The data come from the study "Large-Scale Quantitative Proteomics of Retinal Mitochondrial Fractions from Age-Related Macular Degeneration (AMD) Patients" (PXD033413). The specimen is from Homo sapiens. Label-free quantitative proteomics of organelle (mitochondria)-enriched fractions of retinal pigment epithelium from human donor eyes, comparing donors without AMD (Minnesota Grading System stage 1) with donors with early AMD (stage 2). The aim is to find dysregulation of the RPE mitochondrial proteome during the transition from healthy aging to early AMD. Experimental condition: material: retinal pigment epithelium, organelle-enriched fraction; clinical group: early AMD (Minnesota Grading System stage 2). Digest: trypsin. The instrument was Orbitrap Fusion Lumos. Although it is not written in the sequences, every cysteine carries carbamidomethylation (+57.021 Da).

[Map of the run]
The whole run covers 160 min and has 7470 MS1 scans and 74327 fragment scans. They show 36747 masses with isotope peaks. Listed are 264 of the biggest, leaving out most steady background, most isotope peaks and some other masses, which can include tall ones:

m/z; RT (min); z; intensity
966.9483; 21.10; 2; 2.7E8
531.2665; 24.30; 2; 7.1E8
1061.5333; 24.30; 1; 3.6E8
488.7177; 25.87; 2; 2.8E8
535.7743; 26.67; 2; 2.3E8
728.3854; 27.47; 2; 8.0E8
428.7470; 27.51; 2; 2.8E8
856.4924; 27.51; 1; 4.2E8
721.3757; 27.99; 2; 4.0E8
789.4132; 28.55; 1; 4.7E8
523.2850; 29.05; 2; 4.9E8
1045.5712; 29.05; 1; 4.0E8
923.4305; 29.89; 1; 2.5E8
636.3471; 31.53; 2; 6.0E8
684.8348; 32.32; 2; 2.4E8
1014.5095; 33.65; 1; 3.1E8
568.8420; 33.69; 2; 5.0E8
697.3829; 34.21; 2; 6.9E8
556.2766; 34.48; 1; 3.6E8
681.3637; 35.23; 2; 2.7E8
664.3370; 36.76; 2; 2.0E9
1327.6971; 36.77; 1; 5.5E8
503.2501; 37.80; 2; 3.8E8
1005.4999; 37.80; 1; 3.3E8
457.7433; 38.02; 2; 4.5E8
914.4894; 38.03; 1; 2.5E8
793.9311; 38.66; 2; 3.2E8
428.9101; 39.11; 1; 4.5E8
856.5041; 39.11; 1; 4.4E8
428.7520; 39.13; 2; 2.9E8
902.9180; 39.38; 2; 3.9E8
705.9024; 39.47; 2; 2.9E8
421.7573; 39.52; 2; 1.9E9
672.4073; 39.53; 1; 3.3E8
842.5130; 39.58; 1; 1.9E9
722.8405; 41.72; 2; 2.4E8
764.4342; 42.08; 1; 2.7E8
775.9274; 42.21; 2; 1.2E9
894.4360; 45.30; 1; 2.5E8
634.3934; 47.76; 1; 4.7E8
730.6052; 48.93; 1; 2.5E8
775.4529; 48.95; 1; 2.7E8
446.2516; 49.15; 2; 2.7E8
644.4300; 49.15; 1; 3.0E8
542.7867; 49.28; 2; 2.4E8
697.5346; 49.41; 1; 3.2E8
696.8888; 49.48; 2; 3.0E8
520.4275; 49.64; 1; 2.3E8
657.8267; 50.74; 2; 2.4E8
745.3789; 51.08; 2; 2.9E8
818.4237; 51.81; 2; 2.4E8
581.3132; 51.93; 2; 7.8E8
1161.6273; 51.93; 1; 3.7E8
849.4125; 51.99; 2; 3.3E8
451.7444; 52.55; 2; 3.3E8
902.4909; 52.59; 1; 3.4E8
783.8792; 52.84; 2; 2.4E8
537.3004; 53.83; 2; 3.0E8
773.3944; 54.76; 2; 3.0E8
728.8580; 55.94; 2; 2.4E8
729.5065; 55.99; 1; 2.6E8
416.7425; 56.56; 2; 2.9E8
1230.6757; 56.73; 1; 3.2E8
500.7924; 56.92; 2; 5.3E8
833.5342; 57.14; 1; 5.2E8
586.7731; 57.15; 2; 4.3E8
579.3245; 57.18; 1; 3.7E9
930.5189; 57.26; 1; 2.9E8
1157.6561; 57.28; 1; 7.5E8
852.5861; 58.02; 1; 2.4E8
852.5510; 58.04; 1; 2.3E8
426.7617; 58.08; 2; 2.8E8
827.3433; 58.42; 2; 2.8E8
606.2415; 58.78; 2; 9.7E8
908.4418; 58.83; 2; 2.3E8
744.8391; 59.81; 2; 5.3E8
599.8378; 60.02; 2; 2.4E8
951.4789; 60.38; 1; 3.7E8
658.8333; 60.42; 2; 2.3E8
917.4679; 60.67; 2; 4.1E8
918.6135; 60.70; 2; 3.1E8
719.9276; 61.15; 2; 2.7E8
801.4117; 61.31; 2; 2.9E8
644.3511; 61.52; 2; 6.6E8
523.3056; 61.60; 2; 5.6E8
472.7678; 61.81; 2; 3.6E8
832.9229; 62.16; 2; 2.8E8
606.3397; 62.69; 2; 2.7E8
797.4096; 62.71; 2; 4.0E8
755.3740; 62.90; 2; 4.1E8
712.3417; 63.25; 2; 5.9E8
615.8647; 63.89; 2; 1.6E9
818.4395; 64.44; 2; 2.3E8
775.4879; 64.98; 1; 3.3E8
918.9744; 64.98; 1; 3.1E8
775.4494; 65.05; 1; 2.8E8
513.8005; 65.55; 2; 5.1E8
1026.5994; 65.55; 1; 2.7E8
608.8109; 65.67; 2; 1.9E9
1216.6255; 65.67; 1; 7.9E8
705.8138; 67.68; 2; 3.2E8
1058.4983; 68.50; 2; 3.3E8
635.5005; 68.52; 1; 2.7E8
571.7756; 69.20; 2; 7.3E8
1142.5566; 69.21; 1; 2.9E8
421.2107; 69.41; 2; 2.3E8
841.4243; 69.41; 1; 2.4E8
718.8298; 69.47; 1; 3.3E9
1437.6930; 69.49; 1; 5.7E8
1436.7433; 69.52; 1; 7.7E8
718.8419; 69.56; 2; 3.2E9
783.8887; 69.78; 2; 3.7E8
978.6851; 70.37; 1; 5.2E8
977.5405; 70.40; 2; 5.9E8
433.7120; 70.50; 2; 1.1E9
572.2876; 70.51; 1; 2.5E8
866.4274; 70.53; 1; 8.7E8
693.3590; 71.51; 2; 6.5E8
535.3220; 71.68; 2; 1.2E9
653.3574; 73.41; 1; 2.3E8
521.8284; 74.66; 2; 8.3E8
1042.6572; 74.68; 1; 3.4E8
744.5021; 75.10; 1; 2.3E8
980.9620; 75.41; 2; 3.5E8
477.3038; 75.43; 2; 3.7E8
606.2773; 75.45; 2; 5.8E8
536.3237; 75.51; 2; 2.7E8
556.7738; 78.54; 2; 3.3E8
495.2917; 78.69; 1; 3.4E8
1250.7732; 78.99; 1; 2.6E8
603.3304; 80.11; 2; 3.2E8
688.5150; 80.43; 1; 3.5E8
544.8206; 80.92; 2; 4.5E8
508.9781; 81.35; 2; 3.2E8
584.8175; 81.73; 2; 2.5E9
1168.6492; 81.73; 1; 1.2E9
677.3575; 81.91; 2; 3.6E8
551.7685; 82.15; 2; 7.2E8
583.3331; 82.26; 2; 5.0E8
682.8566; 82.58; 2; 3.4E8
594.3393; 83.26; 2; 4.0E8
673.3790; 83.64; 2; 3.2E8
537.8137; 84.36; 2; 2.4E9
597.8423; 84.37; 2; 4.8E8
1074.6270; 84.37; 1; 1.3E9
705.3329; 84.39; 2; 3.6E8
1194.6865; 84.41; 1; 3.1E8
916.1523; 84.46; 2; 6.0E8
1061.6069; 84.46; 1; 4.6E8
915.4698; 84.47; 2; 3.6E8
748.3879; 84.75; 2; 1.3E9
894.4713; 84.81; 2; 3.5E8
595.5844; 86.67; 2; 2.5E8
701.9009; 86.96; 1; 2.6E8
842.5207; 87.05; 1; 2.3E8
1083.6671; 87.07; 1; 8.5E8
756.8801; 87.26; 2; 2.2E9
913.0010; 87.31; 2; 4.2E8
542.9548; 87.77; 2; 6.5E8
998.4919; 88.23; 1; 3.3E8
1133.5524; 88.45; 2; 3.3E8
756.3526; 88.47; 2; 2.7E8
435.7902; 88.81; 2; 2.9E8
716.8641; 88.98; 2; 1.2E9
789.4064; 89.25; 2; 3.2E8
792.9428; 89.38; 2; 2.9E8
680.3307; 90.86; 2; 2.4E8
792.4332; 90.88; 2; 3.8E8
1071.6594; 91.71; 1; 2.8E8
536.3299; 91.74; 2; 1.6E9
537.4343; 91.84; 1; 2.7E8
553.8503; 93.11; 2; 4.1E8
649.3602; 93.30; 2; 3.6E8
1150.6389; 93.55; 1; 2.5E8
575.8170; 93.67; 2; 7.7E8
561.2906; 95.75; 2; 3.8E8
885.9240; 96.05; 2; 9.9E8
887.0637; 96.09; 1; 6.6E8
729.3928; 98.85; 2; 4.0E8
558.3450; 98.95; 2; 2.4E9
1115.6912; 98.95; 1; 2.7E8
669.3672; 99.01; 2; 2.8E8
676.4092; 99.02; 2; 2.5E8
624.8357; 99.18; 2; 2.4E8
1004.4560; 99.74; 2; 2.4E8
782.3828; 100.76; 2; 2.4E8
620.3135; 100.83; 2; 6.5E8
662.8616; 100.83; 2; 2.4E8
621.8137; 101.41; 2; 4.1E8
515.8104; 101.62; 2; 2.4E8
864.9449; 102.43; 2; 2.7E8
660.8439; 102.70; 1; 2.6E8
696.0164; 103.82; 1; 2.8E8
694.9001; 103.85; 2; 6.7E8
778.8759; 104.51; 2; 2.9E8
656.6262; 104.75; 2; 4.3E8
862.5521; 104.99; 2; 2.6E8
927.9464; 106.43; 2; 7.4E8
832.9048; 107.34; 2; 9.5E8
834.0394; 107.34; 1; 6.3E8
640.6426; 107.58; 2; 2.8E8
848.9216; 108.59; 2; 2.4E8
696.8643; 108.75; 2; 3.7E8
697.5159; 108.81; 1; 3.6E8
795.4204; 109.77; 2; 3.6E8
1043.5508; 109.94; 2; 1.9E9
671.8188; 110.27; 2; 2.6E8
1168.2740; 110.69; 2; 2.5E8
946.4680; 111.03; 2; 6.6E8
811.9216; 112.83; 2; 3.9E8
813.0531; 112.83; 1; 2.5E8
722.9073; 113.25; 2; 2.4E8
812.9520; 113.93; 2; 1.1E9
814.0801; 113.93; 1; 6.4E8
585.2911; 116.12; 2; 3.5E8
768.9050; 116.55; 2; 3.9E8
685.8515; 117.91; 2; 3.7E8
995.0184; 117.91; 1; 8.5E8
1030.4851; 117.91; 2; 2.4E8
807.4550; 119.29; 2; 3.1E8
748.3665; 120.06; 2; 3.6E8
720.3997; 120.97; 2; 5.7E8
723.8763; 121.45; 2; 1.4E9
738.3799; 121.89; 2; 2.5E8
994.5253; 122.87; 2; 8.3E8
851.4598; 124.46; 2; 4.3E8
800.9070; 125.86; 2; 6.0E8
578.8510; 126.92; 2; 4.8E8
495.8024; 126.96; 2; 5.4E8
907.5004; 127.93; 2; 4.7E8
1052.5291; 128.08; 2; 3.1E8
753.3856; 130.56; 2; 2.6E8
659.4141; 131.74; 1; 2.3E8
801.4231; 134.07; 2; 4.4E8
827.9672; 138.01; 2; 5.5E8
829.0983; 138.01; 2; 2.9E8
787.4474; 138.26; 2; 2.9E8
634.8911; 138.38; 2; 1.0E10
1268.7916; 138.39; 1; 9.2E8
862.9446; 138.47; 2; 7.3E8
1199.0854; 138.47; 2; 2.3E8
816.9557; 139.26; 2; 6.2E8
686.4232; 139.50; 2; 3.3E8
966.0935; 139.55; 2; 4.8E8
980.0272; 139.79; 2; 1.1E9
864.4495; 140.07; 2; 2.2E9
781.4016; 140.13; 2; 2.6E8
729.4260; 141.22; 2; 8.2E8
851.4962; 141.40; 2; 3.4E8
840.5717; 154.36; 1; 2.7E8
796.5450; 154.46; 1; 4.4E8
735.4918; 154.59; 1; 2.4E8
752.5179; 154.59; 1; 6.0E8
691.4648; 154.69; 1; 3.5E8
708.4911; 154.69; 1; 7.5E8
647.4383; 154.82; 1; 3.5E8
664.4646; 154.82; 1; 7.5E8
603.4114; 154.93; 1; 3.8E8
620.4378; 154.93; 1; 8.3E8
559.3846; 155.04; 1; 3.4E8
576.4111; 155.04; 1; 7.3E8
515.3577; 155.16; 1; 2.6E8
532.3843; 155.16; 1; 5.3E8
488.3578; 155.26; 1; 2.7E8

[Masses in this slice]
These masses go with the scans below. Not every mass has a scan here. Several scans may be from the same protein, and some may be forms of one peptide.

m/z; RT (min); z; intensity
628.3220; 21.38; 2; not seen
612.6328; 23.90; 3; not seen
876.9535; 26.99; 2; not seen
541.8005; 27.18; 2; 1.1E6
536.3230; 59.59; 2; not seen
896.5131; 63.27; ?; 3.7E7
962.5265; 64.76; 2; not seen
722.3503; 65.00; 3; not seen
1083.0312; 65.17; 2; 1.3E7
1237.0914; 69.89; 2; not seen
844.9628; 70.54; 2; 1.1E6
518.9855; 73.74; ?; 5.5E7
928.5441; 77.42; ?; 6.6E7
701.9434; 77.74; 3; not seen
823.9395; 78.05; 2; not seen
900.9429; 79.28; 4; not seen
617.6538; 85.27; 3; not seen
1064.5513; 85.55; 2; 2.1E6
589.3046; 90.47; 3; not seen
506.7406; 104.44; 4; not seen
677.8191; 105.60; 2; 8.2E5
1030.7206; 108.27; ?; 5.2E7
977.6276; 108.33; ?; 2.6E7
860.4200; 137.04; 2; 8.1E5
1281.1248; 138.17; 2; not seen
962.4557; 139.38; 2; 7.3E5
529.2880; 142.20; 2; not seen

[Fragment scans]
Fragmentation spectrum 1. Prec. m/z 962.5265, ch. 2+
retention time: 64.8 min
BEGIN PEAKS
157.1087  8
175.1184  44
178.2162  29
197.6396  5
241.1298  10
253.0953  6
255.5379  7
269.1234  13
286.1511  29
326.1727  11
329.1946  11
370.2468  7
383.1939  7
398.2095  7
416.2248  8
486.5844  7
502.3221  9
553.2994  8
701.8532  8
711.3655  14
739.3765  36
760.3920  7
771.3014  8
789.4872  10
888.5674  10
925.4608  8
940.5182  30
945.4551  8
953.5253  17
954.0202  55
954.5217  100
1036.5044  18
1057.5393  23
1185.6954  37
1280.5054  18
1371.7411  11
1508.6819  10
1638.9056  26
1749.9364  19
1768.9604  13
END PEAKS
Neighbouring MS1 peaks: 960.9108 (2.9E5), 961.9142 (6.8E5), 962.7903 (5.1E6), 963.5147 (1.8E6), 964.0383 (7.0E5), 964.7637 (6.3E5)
Labelled peaks: y1+ = 175.12, y7+ = 789.49, y8+ = 888.57, y11+ = 1185.70, y13+ = 1371.74, y16+ = 1638.91, b2+ = 286.15, b5+ = 553.30, b7+ = 739.38, b10+ = 1036.50, b17+ = 1749.94, y1-H2O+ = 157.11, y3-NH3+ = 370.25, b2-NH3+ = 269.12, b15-H2O++ = 760.39, precursor-H2O++ = 953.53, precursor-NH3++ = 954.02, internal VGEP = 383.19, precursor-NH3++ isotope = 954.52
Sequence: REPAVGEPAEVTTTVLVR - probable

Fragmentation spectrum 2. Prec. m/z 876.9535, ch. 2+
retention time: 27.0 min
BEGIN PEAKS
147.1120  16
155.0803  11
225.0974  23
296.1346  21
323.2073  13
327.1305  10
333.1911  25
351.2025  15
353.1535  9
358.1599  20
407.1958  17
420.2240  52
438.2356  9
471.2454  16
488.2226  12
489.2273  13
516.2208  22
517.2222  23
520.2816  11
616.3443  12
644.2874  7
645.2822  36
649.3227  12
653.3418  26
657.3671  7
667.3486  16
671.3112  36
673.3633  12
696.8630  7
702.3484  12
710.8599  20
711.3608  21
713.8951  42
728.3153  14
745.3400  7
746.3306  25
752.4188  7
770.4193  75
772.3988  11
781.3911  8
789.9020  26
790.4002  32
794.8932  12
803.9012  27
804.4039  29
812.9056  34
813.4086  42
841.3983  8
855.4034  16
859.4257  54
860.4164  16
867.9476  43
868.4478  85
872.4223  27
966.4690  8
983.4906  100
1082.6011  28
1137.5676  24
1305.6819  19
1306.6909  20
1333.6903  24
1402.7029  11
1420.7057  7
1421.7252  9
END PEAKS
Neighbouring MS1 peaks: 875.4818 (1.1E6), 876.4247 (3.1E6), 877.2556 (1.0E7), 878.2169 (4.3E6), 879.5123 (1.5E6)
Labelled peaks: y1+ = 147.11, y2+ = 333.19, y3+ = 420.22, y5+ = 616.34, y6+ = 673.36, y7+ = 770.42, y10+ = 1082.60, y13++ = 713.90, b2+ = 155.08, b4+ = 327.13, b7+ = 671.31, b9+ = 855.40, b10+ = 983.49, b12+ = 1137.57, b14+ = 1333.69, b14++ = 667.35, b15+ = 1420.71, b15++ = 710.86, b16++ = 803.90, y7-H2O+ = 752.42, b10-NH3+ = 966.47, b15-H2O+ = 1402.70, b15-NH3++ = 702.35, b16-H2O++ = 794.89, a14+ = 1305.68, precursor-H2O++ = 867.95, precursor-NH3++ = 868.45, internal PGPV = 351.20, internal PGPVS = 438.24, b15++ isotope = 711.36, b16++ isotope = 804.40, a14+ isotope = 1306.69
Sequence: GPGDSTRPSKPGPVSWK - confident

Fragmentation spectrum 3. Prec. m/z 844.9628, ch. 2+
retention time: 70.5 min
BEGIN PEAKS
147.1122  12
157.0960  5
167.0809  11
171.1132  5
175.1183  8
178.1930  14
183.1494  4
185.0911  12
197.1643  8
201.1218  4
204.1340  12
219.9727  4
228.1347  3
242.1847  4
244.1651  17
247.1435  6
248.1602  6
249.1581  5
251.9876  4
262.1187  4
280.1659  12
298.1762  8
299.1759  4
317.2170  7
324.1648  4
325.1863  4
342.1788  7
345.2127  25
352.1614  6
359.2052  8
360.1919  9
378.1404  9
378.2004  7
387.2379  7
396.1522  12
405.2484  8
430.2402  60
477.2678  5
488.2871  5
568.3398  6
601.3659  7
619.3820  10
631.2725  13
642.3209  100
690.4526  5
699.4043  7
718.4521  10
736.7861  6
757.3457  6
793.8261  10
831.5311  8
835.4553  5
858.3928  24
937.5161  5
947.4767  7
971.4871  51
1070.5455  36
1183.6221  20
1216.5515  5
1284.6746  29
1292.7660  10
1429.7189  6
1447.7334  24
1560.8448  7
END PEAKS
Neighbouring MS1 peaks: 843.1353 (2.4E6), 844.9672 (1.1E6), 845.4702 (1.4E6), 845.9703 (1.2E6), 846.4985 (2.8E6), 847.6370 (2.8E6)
Labelled peaks: y1+ = 175.12, y3+ = 359.21, y4+ = 430.24, y6+ = 642.32, y7+ = 757.35, y8+ = 858.39, y9+ = 971.49, y10+ = 1070.55, y11+ = 1183.62, y12+ = 1284.67, y13+ = 1447.73, y14+ = 1560.84, b2+ = 242.18, b3+ = 405.25, b5+ = 619.38, b6+ = 718.45, b7+ = 831.53, y3-NH3+ = 342.18, y13-H2O+ = 1429.72, b3-H2O+ = 387.24, b4-H2O+ = 488.29, b5-H2O+ = 601.37, a6+ = 690.45, internal PS-CO = 157.10, internal PS-H2O = 167.08, internal PS = 185.09, internal LYT-H2O = 360.19, internal LYT = 378.20, internal YTLV = 477.27
Sequence: KLYTLVLTDPDAPSR - confident

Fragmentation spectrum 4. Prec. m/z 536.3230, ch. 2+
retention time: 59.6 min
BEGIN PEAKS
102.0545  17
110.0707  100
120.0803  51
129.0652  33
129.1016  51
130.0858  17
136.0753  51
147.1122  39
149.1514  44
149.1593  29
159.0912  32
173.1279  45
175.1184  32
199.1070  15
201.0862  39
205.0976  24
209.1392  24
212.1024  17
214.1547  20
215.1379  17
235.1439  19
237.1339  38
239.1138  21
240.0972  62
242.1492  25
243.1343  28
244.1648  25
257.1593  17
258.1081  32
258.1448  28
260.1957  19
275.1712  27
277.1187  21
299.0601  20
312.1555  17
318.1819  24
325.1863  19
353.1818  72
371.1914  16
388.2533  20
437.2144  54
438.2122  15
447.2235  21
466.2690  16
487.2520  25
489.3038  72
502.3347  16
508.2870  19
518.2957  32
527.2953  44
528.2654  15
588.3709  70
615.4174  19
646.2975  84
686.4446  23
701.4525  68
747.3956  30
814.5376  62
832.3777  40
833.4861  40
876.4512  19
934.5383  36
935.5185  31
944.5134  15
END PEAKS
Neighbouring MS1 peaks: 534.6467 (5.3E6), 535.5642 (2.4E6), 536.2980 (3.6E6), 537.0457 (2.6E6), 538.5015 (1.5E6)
Labelled peaks: y1+ = 147.11, y2+ = 275.17, y3+ = 388.25, y4+ = 489.30, y5+ = 588.37, y6+ = 701.45, y7+ = 814.54, b2+ = 258.11, b3+ = 371.19, y1-H2O+ = 129.10, y1-NH3+ = 130.09, y2-H2O+ = 257.16, y2-NH3+ = 258.14, b2-H2O+ = 240.10, b3-H2O+ = 353.18, b4-H2O+ = 466.27, a1+ = 102.05
Sequence: EQLLVTIQK - confident

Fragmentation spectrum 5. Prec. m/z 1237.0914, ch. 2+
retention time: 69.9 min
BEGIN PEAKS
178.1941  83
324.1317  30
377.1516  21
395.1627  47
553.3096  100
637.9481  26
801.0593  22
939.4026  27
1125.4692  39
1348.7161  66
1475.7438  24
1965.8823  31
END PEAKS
Labelled peaks: y5+ = 553.31, y13+ = 1348.72, b3+ = 324.13, b4+ = 395.16, b10+ = 939.40, b12+ = 1125.47, b4-H2O+ = 377.15
Sequence: EGHALGGGMEADGPASLQELPPSPR - possible

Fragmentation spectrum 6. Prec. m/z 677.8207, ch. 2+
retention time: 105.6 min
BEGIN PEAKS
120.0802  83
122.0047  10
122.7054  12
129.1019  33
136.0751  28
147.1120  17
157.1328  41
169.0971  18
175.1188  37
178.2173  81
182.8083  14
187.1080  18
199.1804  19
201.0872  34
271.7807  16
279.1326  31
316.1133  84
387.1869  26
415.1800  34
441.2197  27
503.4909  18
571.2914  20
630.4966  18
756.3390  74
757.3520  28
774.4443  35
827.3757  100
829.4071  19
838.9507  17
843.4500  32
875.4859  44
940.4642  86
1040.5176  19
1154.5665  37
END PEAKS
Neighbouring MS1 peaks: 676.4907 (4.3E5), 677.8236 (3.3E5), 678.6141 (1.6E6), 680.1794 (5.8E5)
Labelled peaks: y1+ = 175.12, y3+ = 441.22, y5+ = 756.34, y6+ = 827.38, y7+ = 940.46, y9+ = 1154.57, b2+ = 201.09, b3+ = 316.11, b4+ = 415.18, a4+ = 387.19
Sequence: AEDVLAWEHER - confident

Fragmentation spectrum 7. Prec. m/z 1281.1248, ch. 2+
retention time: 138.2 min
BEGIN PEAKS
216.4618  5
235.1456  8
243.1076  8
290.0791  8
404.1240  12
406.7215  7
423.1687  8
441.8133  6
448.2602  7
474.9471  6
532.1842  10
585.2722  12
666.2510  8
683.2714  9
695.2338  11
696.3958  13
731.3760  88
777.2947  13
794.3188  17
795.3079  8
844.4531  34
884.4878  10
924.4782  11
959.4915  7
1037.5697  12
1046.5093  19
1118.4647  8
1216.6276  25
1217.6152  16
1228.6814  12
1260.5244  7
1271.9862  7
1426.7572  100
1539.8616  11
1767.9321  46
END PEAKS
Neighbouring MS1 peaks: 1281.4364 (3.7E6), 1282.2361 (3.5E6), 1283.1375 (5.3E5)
Labelled peaks: y4+ = 448.26, y7+ = 731.38, y8+ = 844.45, y9+ = 959.49, y10+ = 1046.51, y12+ = 1216.63, y14+ = 1426.76, y15+ = 1539.86, y17+ = 1767.93, y17++ = 884.49, b3+ = 423.17, b5+ = 666.25, b6+ = 794.32, b6-NH3+ = 777.29, b9-NH3+ = 1118.46, a2+ = 235.15, internal NQ = 243.11, internal CE = 290.08, internal CEN = 404.12, internal CENQ = 532.18, internal PGEAMV = 585.27
Sequence: VYCENQPMLPIGLSDIPGEAMVK - confident

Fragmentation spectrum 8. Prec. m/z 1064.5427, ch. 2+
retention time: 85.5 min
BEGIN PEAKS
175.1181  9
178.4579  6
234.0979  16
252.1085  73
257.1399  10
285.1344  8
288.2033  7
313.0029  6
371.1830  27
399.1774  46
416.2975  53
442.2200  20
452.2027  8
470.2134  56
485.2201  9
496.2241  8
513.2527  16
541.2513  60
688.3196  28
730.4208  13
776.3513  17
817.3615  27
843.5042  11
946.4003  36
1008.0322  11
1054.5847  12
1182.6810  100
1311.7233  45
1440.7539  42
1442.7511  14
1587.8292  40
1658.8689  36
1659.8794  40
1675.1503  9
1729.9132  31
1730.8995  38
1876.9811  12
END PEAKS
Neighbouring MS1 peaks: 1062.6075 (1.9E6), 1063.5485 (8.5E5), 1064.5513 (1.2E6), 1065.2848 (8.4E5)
Labelled peaks: y3+ = 416.30, y6+ = 730.42, y7+ = 843.50, y10+ = 1182.68, y11+ = 1311.72, y13+ = 1587.83, y14+ = 1658.87, y15+ = 1729.91, y16+ = 1876.98, b3+ = 252.11, b4+ = 399.18, b5+ = 470.21, b6+ = 541.25, b7+ = 688.32, b8+ = 817.36, b9+ = 946.40, b3-H2O+ = 234.10, b5-H2O+ = 452.20, a4+ = 371.18, a5+ = 442.22, a6+ = 513.25, internal HF-CO = 257.14, internal HF = 285.13, y14+ isotope = 1659.88
Sequence: GGHFAAFEEPELLAQDIRK - confident

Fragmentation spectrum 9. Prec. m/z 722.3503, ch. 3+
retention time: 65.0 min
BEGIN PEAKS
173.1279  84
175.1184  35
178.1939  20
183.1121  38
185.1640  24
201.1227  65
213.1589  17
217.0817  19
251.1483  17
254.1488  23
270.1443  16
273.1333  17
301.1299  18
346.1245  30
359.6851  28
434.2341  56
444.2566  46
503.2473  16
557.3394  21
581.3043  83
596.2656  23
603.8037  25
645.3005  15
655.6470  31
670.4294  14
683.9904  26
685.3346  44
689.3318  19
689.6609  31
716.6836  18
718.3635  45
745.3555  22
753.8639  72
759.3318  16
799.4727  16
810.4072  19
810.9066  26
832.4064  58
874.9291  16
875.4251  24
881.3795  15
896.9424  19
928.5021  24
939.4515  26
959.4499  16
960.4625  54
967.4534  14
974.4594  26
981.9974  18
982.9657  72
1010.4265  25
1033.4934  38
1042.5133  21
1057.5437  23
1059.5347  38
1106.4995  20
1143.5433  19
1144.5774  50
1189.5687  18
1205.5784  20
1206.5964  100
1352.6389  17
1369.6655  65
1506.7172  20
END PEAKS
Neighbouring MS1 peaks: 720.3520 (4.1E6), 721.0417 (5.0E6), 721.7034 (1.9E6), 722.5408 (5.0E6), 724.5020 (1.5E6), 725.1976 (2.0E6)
Labelled peaks: y1+ = 175.12, y4+ = 434.23, y5+ = 581.30, y6+ = 718.36, y6++ = 359.69, y7+ = 832.41, y8+ = 960.46, y9+ = 1059.53, y10+ = 1206.60, y10++ = 603.80, y11+ = 1369.67, y11++ = 685.33, y12+ = 1506.72, y12++ = 753.86, y13++ = 810.41, y14++ = 874.93, y15++ = 939.45, y16++ = 982.97, y16+++ = 655.65, y17++ = 1033.49, y17+++ = 689.33, b2+ = 201.12, b8+ = 959.45, b10+ = 1205.58, y9-NH3+ = 1042.51, y10-NH3+ = 1189.57, y11-NH3+ = 1352.64, y12-NH3++ = 745.36, y16-NH3++ = 974.46, b2-H2O+ = 183.11, b3-H2O+ = 270.14, a2+ = 173.13, precursor-NH3+++ = 716.68, internal SE = 217.08, internal LH = 251.15, internal HY-CO = 273.13, internal HY = 301.13, internal SEE = 346.12, y17+++ isotope = 689.66, y13++ isotope = 810.91, y14++ isotope = 875.43
Sequence: VTSEELHYFVQNHFTSAR - confident

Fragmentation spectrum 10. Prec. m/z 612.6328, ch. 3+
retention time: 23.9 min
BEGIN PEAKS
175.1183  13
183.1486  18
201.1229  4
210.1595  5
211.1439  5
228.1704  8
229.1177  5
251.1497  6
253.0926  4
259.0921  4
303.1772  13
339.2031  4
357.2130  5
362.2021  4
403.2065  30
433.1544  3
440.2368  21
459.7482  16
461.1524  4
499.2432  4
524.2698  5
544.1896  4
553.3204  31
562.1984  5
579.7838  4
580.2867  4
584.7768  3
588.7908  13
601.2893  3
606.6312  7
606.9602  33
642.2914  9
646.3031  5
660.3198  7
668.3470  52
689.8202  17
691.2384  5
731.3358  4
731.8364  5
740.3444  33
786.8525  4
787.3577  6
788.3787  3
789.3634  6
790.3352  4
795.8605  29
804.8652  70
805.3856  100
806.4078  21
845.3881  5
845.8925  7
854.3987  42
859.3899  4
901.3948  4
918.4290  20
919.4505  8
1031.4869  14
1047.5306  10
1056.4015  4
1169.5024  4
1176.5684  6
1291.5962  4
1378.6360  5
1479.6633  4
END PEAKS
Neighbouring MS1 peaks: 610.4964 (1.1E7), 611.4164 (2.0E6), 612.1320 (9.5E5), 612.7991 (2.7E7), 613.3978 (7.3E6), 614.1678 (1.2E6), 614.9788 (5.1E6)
Labelled peaks: y1+ = 175.12, y2+ = 303.18, y3+ = 440.24, y4+ = 553.32, y5+ = 668.35, y6++ = 403.21, y7++ = 459.75, y8+ = 1047.53, y8++ = 524.27, y9+ = 1176.57, y9++ = 588.79, y10+ = 1291.60, y10++ = 646.30, y11+ = 1378.64, y11++ = 689.82, y12++ = 740.34, y13++ = 804.87, y14++ = 854.40, b2+ = 228.17, b3+ = 357.21, b6+ = 660.32, b7+ = 789.36, b9+ = 1031.49, b10++ = 584.78, b11++ = 642.29, y6-NH3+ = 788.38, y9-H2O++ = 579.78, y12-H2O++ = 731.34, y12-NH3++ = 731.84, y13-H2O++ = 795.86, y14-H2O++ = 845.39, y14-NH3++ = 845.89, b2-H2O+ = 210.16, b2-NH3+ = 211.14, b3-H2O+ = 339.20, precursor-H2O+++ = 606.63, precursor-NH3+++ = 606.96, internal VE-CO = 201.12, internal VE = 229.12, internal IH = 251.15, internal HD = 253.09, internal EE = 259.09, internal ETSD = 433.15, internal SDEE = 461.15, y9-H2O++ isotope = 580.29
Sequence: KVETSDEEIHDLHQR - confident

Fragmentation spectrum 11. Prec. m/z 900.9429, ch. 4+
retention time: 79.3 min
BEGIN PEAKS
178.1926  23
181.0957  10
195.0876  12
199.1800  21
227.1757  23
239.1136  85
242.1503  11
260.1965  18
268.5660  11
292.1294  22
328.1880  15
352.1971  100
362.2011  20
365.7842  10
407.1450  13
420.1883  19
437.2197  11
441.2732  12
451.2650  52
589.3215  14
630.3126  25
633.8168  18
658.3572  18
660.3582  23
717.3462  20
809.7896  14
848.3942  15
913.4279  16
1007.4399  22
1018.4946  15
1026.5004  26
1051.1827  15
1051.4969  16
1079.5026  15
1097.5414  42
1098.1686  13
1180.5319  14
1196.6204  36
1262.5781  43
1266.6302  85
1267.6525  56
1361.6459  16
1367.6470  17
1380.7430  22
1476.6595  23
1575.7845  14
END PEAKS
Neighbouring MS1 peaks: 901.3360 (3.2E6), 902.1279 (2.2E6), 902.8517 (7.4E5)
Labelled peaks: y2+ = 260.20, y5+ = 589.32, y6+ = 660.36, y12+ = 1266.63, y12++ = 633.82, y29+++ = 1018.49, y30++ = 1575.78, b2+ = 239.11, b3+ = 352.20, b4+ = 451.27, b9+ = 1079.50, b11-NH3+ = 1262.58, a9+ = 1051.50
Sequence: THLVPECQNSLHLSLGTSTSATPDGSHLAVDDLK - probable
Another precursor seems to contribute: YQQLAVALDSSYVTNK [z=2] - b2+ = 292.13, y3+ = 362.20, b3+ = 420.19, y8+ = 913.43, y10+ = 1097.54, y11+ = 1196.62, y12+ = 1267.65, y13+ = 1380.74

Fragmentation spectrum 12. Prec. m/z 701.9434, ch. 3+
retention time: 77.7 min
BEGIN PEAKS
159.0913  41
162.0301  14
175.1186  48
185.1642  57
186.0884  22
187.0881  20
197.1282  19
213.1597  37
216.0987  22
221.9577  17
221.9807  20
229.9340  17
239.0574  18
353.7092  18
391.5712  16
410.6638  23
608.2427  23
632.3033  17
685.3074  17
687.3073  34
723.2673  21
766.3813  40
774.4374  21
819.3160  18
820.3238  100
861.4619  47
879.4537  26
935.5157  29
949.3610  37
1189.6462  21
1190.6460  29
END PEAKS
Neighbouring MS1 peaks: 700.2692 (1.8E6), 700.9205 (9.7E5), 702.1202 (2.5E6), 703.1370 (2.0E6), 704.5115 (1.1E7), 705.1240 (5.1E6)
Labelled peaks: y1+ = 175.12, y5+ = 608.24, y6+ = 723.27, y7+ = 820.32, y7++ = 410.66, y8+ = 949.36, imm(W) = 159.09
Sequence: CSCYEGWVLEPDGESCR - probable

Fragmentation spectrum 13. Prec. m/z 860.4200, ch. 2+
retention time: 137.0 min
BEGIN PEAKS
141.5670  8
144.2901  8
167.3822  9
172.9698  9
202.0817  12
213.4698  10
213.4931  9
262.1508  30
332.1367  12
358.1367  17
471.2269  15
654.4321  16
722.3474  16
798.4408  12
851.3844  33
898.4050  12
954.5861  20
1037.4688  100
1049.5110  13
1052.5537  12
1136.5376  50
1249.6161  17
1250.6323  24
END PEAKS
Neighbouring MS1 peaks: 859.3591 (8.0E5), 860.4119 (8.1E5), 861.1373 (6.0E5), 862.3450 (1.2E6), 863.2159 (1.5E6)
Labelled peaks: y2+ = 262.15, y6+ = 722.35, y7+ = 851.38, y8+ = 1037.47, y9+ = 1136.54, y10+ = 1249.62, b5+ = 471.23, internal DGGQ = 358.14
Sequence: LDGGQLVWETLMDSR - probable

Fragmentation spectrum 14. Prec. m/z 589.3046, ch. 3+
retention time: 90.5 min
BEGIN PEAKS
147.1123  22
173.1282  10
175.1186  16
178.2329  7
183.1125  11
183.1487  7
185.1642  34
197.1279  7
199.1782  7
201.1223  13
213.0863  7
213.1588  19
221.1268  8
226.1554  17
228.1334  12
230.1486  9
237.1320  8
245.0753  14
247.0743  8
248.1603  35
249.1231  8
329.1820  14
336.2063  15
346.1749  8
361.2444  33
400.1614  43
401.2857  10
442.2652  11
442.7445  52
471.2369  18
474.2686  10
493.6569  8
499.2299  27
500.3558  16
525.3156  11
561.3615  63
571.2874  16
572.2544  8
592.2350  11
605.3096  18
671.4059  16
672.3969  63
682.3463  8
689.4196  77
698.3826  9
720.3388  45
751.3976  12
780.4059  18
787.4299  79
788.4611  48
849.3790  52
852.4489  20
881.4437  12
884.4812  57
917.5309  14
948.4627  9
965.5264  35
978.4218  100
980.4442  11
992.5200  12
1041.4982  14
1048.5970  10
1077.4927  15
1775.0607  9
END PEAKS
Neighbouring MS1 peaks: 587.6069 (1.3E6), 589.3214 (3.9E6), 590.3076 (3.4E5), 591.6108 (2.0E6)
Labelled peaks: y1+ = 147.11, y2+ = 248.16, y3+ = 361.24, y5+ = 561.36, y6+ = 689.42, y8+ = 917.53, b2+ = 226.16, b4+ = 474.27, b5+ = 605.31, b6+ = 720.34, b7+ = 849.38, b8+ = 978.42, b9+ = 1077.49, y2-H2O+ = 230.15, y6-H2O+ = 671.41, y6-NH3+ = 672.40, y6-H2O++ = 336.21, internal SI-CO = 173.13, internal SI-H2O = 183.11, internal SI = 201.12, internal TF-CO = 221.13, internal VQ = 228.13, internal DE = 245.08, internal MD = 247.07, internal TF = 249.12, internal QSI = 329.18, internal PTF = 346.17, internal QSIL = 442.27
Sequence: KPTFMDEEVQSILTK - confident

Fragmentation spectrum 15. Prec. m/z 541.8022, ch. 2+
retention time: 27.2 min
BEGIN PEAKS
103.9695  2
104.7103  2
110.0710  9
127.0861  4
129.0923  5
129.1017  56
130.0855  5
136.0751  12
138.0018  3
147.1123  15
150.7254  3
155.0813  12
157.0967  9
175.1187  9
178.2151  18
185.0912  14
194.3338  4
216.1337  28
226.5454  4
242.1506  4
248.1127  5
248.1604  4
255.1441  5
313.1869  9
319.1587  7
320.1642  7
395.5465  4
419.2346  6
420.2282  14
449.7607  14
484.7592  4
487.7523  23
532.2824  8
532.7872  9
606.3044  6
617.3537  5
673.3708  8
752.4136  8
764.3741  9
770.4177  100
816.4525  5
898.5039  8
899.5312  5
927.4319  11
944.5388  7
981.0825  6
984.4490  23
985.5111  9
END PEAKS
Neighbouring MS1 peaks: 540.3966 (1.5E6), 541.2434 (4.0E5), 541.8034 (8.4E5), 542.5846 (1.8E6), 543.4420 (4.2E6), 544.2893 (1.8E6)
Compared with scan 2, this peptide measures about 670.30 Da lighter. The peaks in common include that scan's y1+, y3+, y6+ and y7+. Moved by the same mass: that scan's b10+ to 313.19 (b3+ here).
Labelled peaks: y1+ = 147.11, y3+ = 420.23, y6+ = 673.37, y7+ = 770.42, y8+ = 898.50, y8++ = 449.76, b2+ = 185.09, b3+ = 313.19, y1-H2O+ = 129.10, y1-NH3+ = 130.09, y7-H2O+ = 752.41, y9-NH3++ = 484.76, a2+ = 157.10
Sequence: PSKPGPVSWK - confident

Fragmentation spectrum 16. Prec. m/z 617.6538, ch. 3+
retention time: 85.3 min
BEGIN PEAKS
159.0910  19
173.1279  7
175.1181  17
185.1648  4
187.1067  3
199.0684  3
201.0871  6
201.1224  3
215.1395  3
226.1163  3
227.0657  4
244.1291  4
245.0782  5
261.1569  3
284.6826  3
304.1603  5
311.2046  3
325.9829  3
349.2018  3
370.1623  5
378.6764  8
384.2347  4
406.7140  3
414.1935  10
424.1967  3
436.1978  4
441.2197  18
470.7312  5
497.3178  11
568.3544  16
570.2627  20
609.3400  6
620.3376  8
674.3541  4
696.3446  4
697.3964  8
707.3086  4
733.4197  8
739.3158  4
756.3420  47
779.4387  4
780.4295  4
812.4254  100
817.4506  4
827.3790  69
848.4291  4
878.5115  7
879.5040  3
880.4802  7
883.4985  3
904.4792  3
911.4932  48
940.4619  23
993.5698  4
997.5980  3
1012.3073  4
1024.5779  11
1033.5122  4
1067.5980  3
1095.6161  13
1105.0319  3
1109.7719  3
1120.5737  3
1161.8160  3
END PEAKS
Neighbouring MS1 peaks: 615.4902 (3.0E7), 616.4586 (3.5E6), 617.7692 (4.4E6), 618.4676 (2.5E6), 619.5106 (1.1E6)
Compared with scan 6, this peptide measures about 496.31 Da heavier. Shared peaks include scan 6's y1+, y3+, y5+, y6+ and y7+. Moved by the same mass: scan 6's b2+ to 697.40 (b6+ here), b3+ to 812.43 (b7+ here), b4+ to 911.49 (b8+ here).
Labelled peaks: y1+ = 175.12, y2+ = 304.16, y3+ = 441.22, y4+ = 570.26, y5+ = 756.34, y5++ = 378.68, y6+ = 827.38, y6++ = 414.19, y7+ = 940.46, y7++ = 470.73, b3+ = 384.23, b4+ = 497.32, b5+ = 568.35, b5++ = 284.68, b6+ = 697.40, b6++ = 349.20, b7+ = 812.43, b7++ = 406.71, b8+ = 911.49, b9+ = 1024.58, b10+ = 1095.62, y3-NH3+ = 424.20, y5-NH3+ = 739.32, y5-NH3++ = 370.16, a8+ = 883.50, internal AE = 201.09, internal ED-H2O = 227.07, internal ED = 245.08, imm(W) = 159.09
Sequence: RINLAEDVLAWEHER - confident

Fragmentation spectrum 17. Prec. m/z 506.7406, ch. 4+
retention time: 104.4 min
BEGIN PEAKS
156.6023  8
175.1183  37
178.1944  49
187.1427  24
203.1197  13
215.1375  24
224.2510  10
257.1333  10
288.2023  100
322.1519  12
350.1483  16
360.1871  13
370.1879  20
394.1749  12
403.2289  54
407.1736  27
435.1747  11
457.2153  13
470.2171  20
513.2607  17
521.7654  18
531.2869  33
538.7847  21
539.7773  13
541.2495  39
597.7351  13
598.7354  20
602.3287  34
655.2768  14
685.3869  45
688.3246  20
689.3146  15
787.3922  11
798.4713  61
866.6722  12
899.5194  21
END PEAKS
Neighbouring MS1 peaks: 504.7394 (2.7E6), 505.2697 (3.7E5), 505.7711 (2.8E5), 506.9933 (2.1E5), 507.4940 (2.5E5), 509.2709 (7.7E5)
Compared with scan 8, the neutral mass is about 104.14 Da lighter. Recurring here: that scan's b5+, b6+ and b7+.
Labelled peaks: y1+ = 175.12, y2+ = 288.20, y3+ = 403.23, y4+ = 531.29, y5+ = 602.33, y9++ = 539.78, b5+ = 470.22, b6+ = 541.25, b7+ = 688.32, b11++ = 598.74, b12++ = 655.28, a6+ = 513.26
Sequence: GGHFAAFEEPELLAQDIR plus an aluminium ion in place of three protons (+23.958 Da), site not determined - probable

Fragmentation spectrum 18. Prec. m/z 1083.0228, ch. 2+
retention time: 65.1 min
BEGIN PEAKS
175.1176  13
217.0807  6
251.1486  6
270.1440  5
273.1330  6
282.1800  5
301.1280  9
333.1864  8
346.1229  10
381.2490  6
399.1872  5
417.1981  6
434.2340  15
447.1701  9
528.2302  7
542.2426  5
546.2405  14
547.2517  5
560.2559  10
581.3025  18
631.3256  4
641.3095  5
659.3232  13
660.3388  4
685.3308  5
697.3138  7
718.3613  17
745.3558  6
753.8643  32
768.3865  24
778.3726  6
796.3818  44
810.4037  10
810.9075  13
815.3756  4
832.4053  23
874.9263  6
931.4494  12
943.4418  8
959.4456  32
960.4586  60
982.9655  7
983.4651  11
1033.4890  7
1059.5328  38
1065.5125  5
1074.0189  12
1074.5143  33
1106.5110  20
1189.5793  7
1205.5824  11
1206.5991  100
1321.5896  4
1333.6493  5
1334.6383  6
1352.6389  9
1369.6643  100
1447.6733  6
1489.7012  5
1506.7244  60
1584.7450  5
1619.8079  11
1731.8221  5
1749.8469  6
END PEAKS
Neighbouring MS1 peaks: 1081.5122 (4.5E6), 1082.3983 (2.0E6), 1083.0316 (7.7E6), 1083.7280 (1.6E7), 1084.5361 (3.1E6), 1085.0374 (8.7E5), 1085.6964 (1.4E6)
The same neutral mass as scan 9, at another charge and at about the same time. Shared peaks include scan 9's y11+, y11++, y12+, y12++, y13++, y14++, y16++ and y17++.
Labelled peaks: y1+ = 175.12, y3+ = 333.19, y4+ = 434.23, y5+ = 581.30, y6+ = 718.36, y7+ = 832.41, y8+ = 960.46, y9+ = 1059.53, y10+ = 1206.60, y11+ = 1369.66, y11++ = 685.33, y12+ = 1506.72, y12++ = 753.86, y13+ = 1619.81, y13++ = 810.40, y14++ = 874.93, y16++ = 982.97, y17++ = 1033.49, b4+ = 417.20, b5+ = 546.24, b6+ = 659.32, b7+ = 796.38, b8+ = 959.45, b9+ = 1106.51, b10+ = 1205.58, b11+ = 1333.65, b12+ = 1447.67, b13+ = 1584.75, b14+ = 1731.82, y7-NH3+ = 815.38, y8-NH3+ = 943.44, y10-NH3+ = 1189.58, y11-NH3+ = 1352.64, y12-NH3+ = 1489.70, y12-NH3++ = 745.36, b3-H2O+ = 270.14, b4-H2O+ = 399.19, b5-H2O+ = 528.23, b6-H2O+ = 641.31, b7-H2O+ = 778.37, a6+ = 631.33, a7+ = 768.39, a8+ = 931.45, precursor-H2O++ = 1074.02, precursor-NH3++ = 1074.51, internal SE = 217.08, internal LH = 251.15, internal HY-CO = 273.13, internal HY = 301.13, internal SEE = 346.12, internal TSEE = 447.17, y13++ isotope = 810.91, y16++ isotope = 983.47
Sequence: VTSEELHYFVQNHFTSAR - confident

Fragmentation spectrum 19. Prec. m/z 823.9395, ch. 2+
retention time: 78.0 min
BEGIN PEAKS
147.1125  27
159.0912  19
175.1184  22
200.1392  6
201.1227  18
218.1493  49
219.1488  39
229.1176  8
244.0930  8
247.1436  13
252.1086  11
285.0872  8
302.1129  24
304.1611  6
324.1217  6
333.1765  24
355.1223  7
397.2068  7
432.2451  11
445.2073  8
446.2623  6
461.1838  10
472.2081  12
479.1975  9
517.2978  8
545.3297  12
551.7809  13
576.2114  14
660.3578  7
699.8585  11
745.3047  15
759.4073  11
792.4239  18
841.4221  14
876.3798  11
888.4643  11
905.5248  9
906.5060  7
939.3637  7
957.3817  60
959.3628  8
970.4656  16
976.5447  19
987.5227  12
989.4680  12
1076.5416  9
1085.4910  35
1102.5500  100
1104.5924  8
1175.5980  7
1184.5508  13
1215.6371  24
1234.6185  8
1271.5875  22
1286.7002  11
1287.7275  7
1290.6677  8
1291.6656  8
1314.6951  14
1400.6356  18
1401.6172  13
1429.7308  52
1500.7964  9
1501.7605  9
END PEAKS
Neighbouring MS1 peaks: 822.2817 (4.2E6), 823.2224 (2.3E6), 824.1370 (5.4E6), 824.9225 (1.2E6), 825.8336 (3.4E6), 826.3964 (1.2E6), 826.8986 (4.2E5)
Labelled peaks: y1+ = 147.11, y2+ = 218.15, y3+ = 333.18, y4+ = 432.25, y5+ = 545.33, y6+ = 660.36, b7+ = 888.46, b8+ = 987.52, b9+ = 1102.55, b9++ = 551.78, b10+ = 1215.64, b11+ = 1314.70, b12+ = 1429.73, y2-H2O+ = 200.14, y2-NH3+ = 201.12
Sequence: LIDRENFVDIVDAK - confident
Another precursor seems to contribute: FVESVDEYQFVER [z=2] - y1+ = 175.12, b2+ = 247.14, y2+ = 304.16, y6+ = 841.42, y7+ = 970.47, y8+ = 1085.49, y9+ = 1184.55, y10+ = 1271.59, y11+ = 1400.64

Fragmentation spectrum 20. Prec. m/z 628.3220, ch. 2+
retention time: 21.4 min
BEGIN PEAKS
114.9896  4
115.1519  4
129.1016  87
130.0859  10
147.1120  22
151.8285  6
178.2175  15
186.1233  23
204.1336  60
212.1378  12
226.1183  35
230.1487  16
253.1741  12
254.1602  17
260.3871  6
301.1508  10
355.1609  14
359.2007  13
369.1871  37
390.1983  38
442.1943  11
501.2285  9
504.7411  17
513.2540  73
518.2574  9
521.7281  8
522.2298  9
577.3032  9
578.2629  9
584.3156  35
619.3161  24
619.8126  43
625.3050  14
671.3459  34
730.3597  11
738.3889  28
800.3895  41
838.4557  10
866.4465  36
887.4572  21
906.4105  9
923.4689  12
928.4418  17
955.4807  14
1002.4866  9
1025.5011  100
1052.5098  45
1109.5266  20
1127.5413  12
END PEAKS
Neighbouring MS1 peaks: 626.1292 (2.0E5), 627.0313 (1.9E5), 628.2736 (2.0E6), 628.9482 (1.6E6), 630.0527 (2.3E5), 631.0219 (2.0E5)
Labelled peaks: y1+ = 147.11, y2+ = 204.13, y4+ = 390.20, y5+ = 518.26, y8+ = 887.46, y9+ = 1002.49, b2+ = 254.16, b3+ = 369.19, b5+ = 625.31, b6+ = 738.39, b7+ = 866.45, b8+ = 923.47, b9+ = 1052.51, b10+ = 1109.53, y1-H2O+ = 129.10, y1-NH3+ = 130.09, y2-H2O+ = 186.12, y5-NH3+ = 501.23, a7+ = 838.46, precursor-H2O++ = 619.32, precursor-NH3++ = 619.81
Sequence: RPDQQLQGEGK - confident

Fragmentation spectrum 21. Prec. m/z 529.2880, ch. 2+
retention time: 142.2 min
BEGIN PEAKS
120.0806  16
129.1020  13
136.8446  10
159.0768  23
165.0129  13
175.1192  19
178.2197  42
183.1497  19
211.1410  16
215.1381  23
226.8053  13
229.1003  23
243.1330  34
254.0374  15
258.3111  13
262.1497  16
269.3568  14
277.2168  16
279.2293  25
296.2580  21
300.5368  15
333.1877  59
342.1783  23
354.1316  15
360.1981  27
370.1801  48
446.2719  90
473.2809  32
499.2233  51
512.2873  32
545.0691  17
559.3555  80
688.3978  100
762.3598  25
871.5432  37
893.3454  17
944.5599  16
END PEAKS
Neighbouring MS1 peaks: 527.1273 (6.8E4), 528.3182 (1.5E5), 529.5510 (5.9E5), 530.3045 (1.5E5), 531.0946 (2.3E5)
Labelled peaks: none made
Sequence: unknown

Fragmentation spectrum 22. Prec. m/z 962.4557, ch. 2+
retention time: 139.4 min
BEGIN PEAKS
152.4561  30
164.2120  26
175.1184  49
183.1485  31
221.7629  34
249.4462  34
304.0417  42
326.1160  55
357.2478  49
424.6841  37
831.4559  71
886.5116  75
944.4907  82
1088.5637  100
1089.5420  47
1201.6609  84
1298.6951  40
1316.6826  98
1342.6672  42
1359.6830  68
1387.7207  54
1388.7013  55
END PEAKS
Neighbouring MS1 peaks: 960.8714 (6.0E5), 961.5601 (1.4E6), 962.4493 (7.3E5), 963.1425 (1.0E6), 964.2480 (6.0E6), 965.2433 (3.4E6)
Labelled peaks: y1+ = 175.12, y7+ = 886.51, y9+ = 1088.56, y10+ = 1201.66, y11+ = 1316.68, y12+ = 1387.72
Sequence: GNSDYADLSDGWLEIIR - probable

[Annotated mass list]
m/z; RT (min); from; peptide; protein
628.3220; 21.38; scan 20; RPDQQLQGEGK; SERBP1
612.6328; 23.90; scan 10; KVETSDEEIHDLHQR; EPHX1
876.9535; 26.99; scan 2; GPGDSTRPSKPGPVSWK; SCO1
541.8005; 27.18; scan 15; PSKPGPVSWK; SCO1
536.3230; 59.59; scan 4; EQLLVTIQK; TRPM1
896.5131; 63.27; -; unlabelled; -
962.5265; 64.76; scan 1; REPAVGEPAEVTTTVLVR; ICAM1
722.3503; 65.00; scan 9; VTSEELHYFVQNHFTSAR; UQCRC2
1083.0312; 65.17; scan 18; VTSEELHYFVQNHFTSAR; UQCRC2
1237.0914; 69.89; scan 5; EGHALGGGMEADGPASLQELPPSPR (uncertain); NCCRP1, if the peptide is right
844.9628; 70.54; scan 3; KLYTLVLTDPDAPSR; PEBP1
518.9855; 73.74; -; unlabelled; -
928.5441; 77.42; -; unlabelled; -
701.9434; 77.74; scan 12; CSCYEGWVLEPDGESCR; LRP1
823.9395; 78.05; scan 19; LIDRENFVDIVDAK; COA1
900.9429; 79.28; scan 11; THLVPECQNSLHLSLGTSTSATPDGSHLAVDDLK; TRPM1
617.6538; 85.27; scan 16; RINLAEDVLAWEHER; NCLN
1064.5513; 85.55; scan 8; GGHFAAFEEPELLAQDIRK; EPHX1
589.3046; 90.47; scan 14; KPTFMDEEVQSILTK; MRPS22
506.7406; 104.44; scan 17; GGHFAAFEEPELLAQDIR + an aluminium ion in place of three protons (+23.958 Da) (site open); EPHX1
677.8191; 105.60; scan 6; AEDVLAWEHER; NCLN
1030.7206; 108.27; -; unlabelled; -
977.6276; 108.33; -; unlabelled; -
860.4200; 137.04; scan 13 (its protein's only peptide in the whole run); LDGGQLVWETLMDSR; MEGF8 (rests on one peptide)
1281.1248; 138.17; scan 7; VYCENQPMLPIGLSDIPGEAMVK; CSNK2B
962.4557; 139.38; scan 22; GNSDYADLSDGWLEIIR; TCTN2
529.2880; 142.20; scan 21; unlabelled; -

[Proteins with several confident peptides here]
- Scans 2 and 15: 2 peptides of Protein SCO1 homolog, mitochondrial (SCO1, O75880). These scans cover residues 80-96 of its 301 residues.
- Scans 4 and 11: 2 peptides of Transient receptor potential cation channel subfamily M member 1 (TRPM1, Q7Z4N2). These scans cover residues 308-316 and 1314-1347 of its 1603 residues.
- Scans 6 and 16: 2 peptides of BOS complex subunit NCLN (NCLN, Q969V3). These scans cover residues 360-374 of its 563 residues.
- Scans 8, 10 and 17: 3 peptides of Epoxide hydrolase 1 (EPHX1, P07099). These scans cover residues 52-66 and 429-447 of its 455 residues.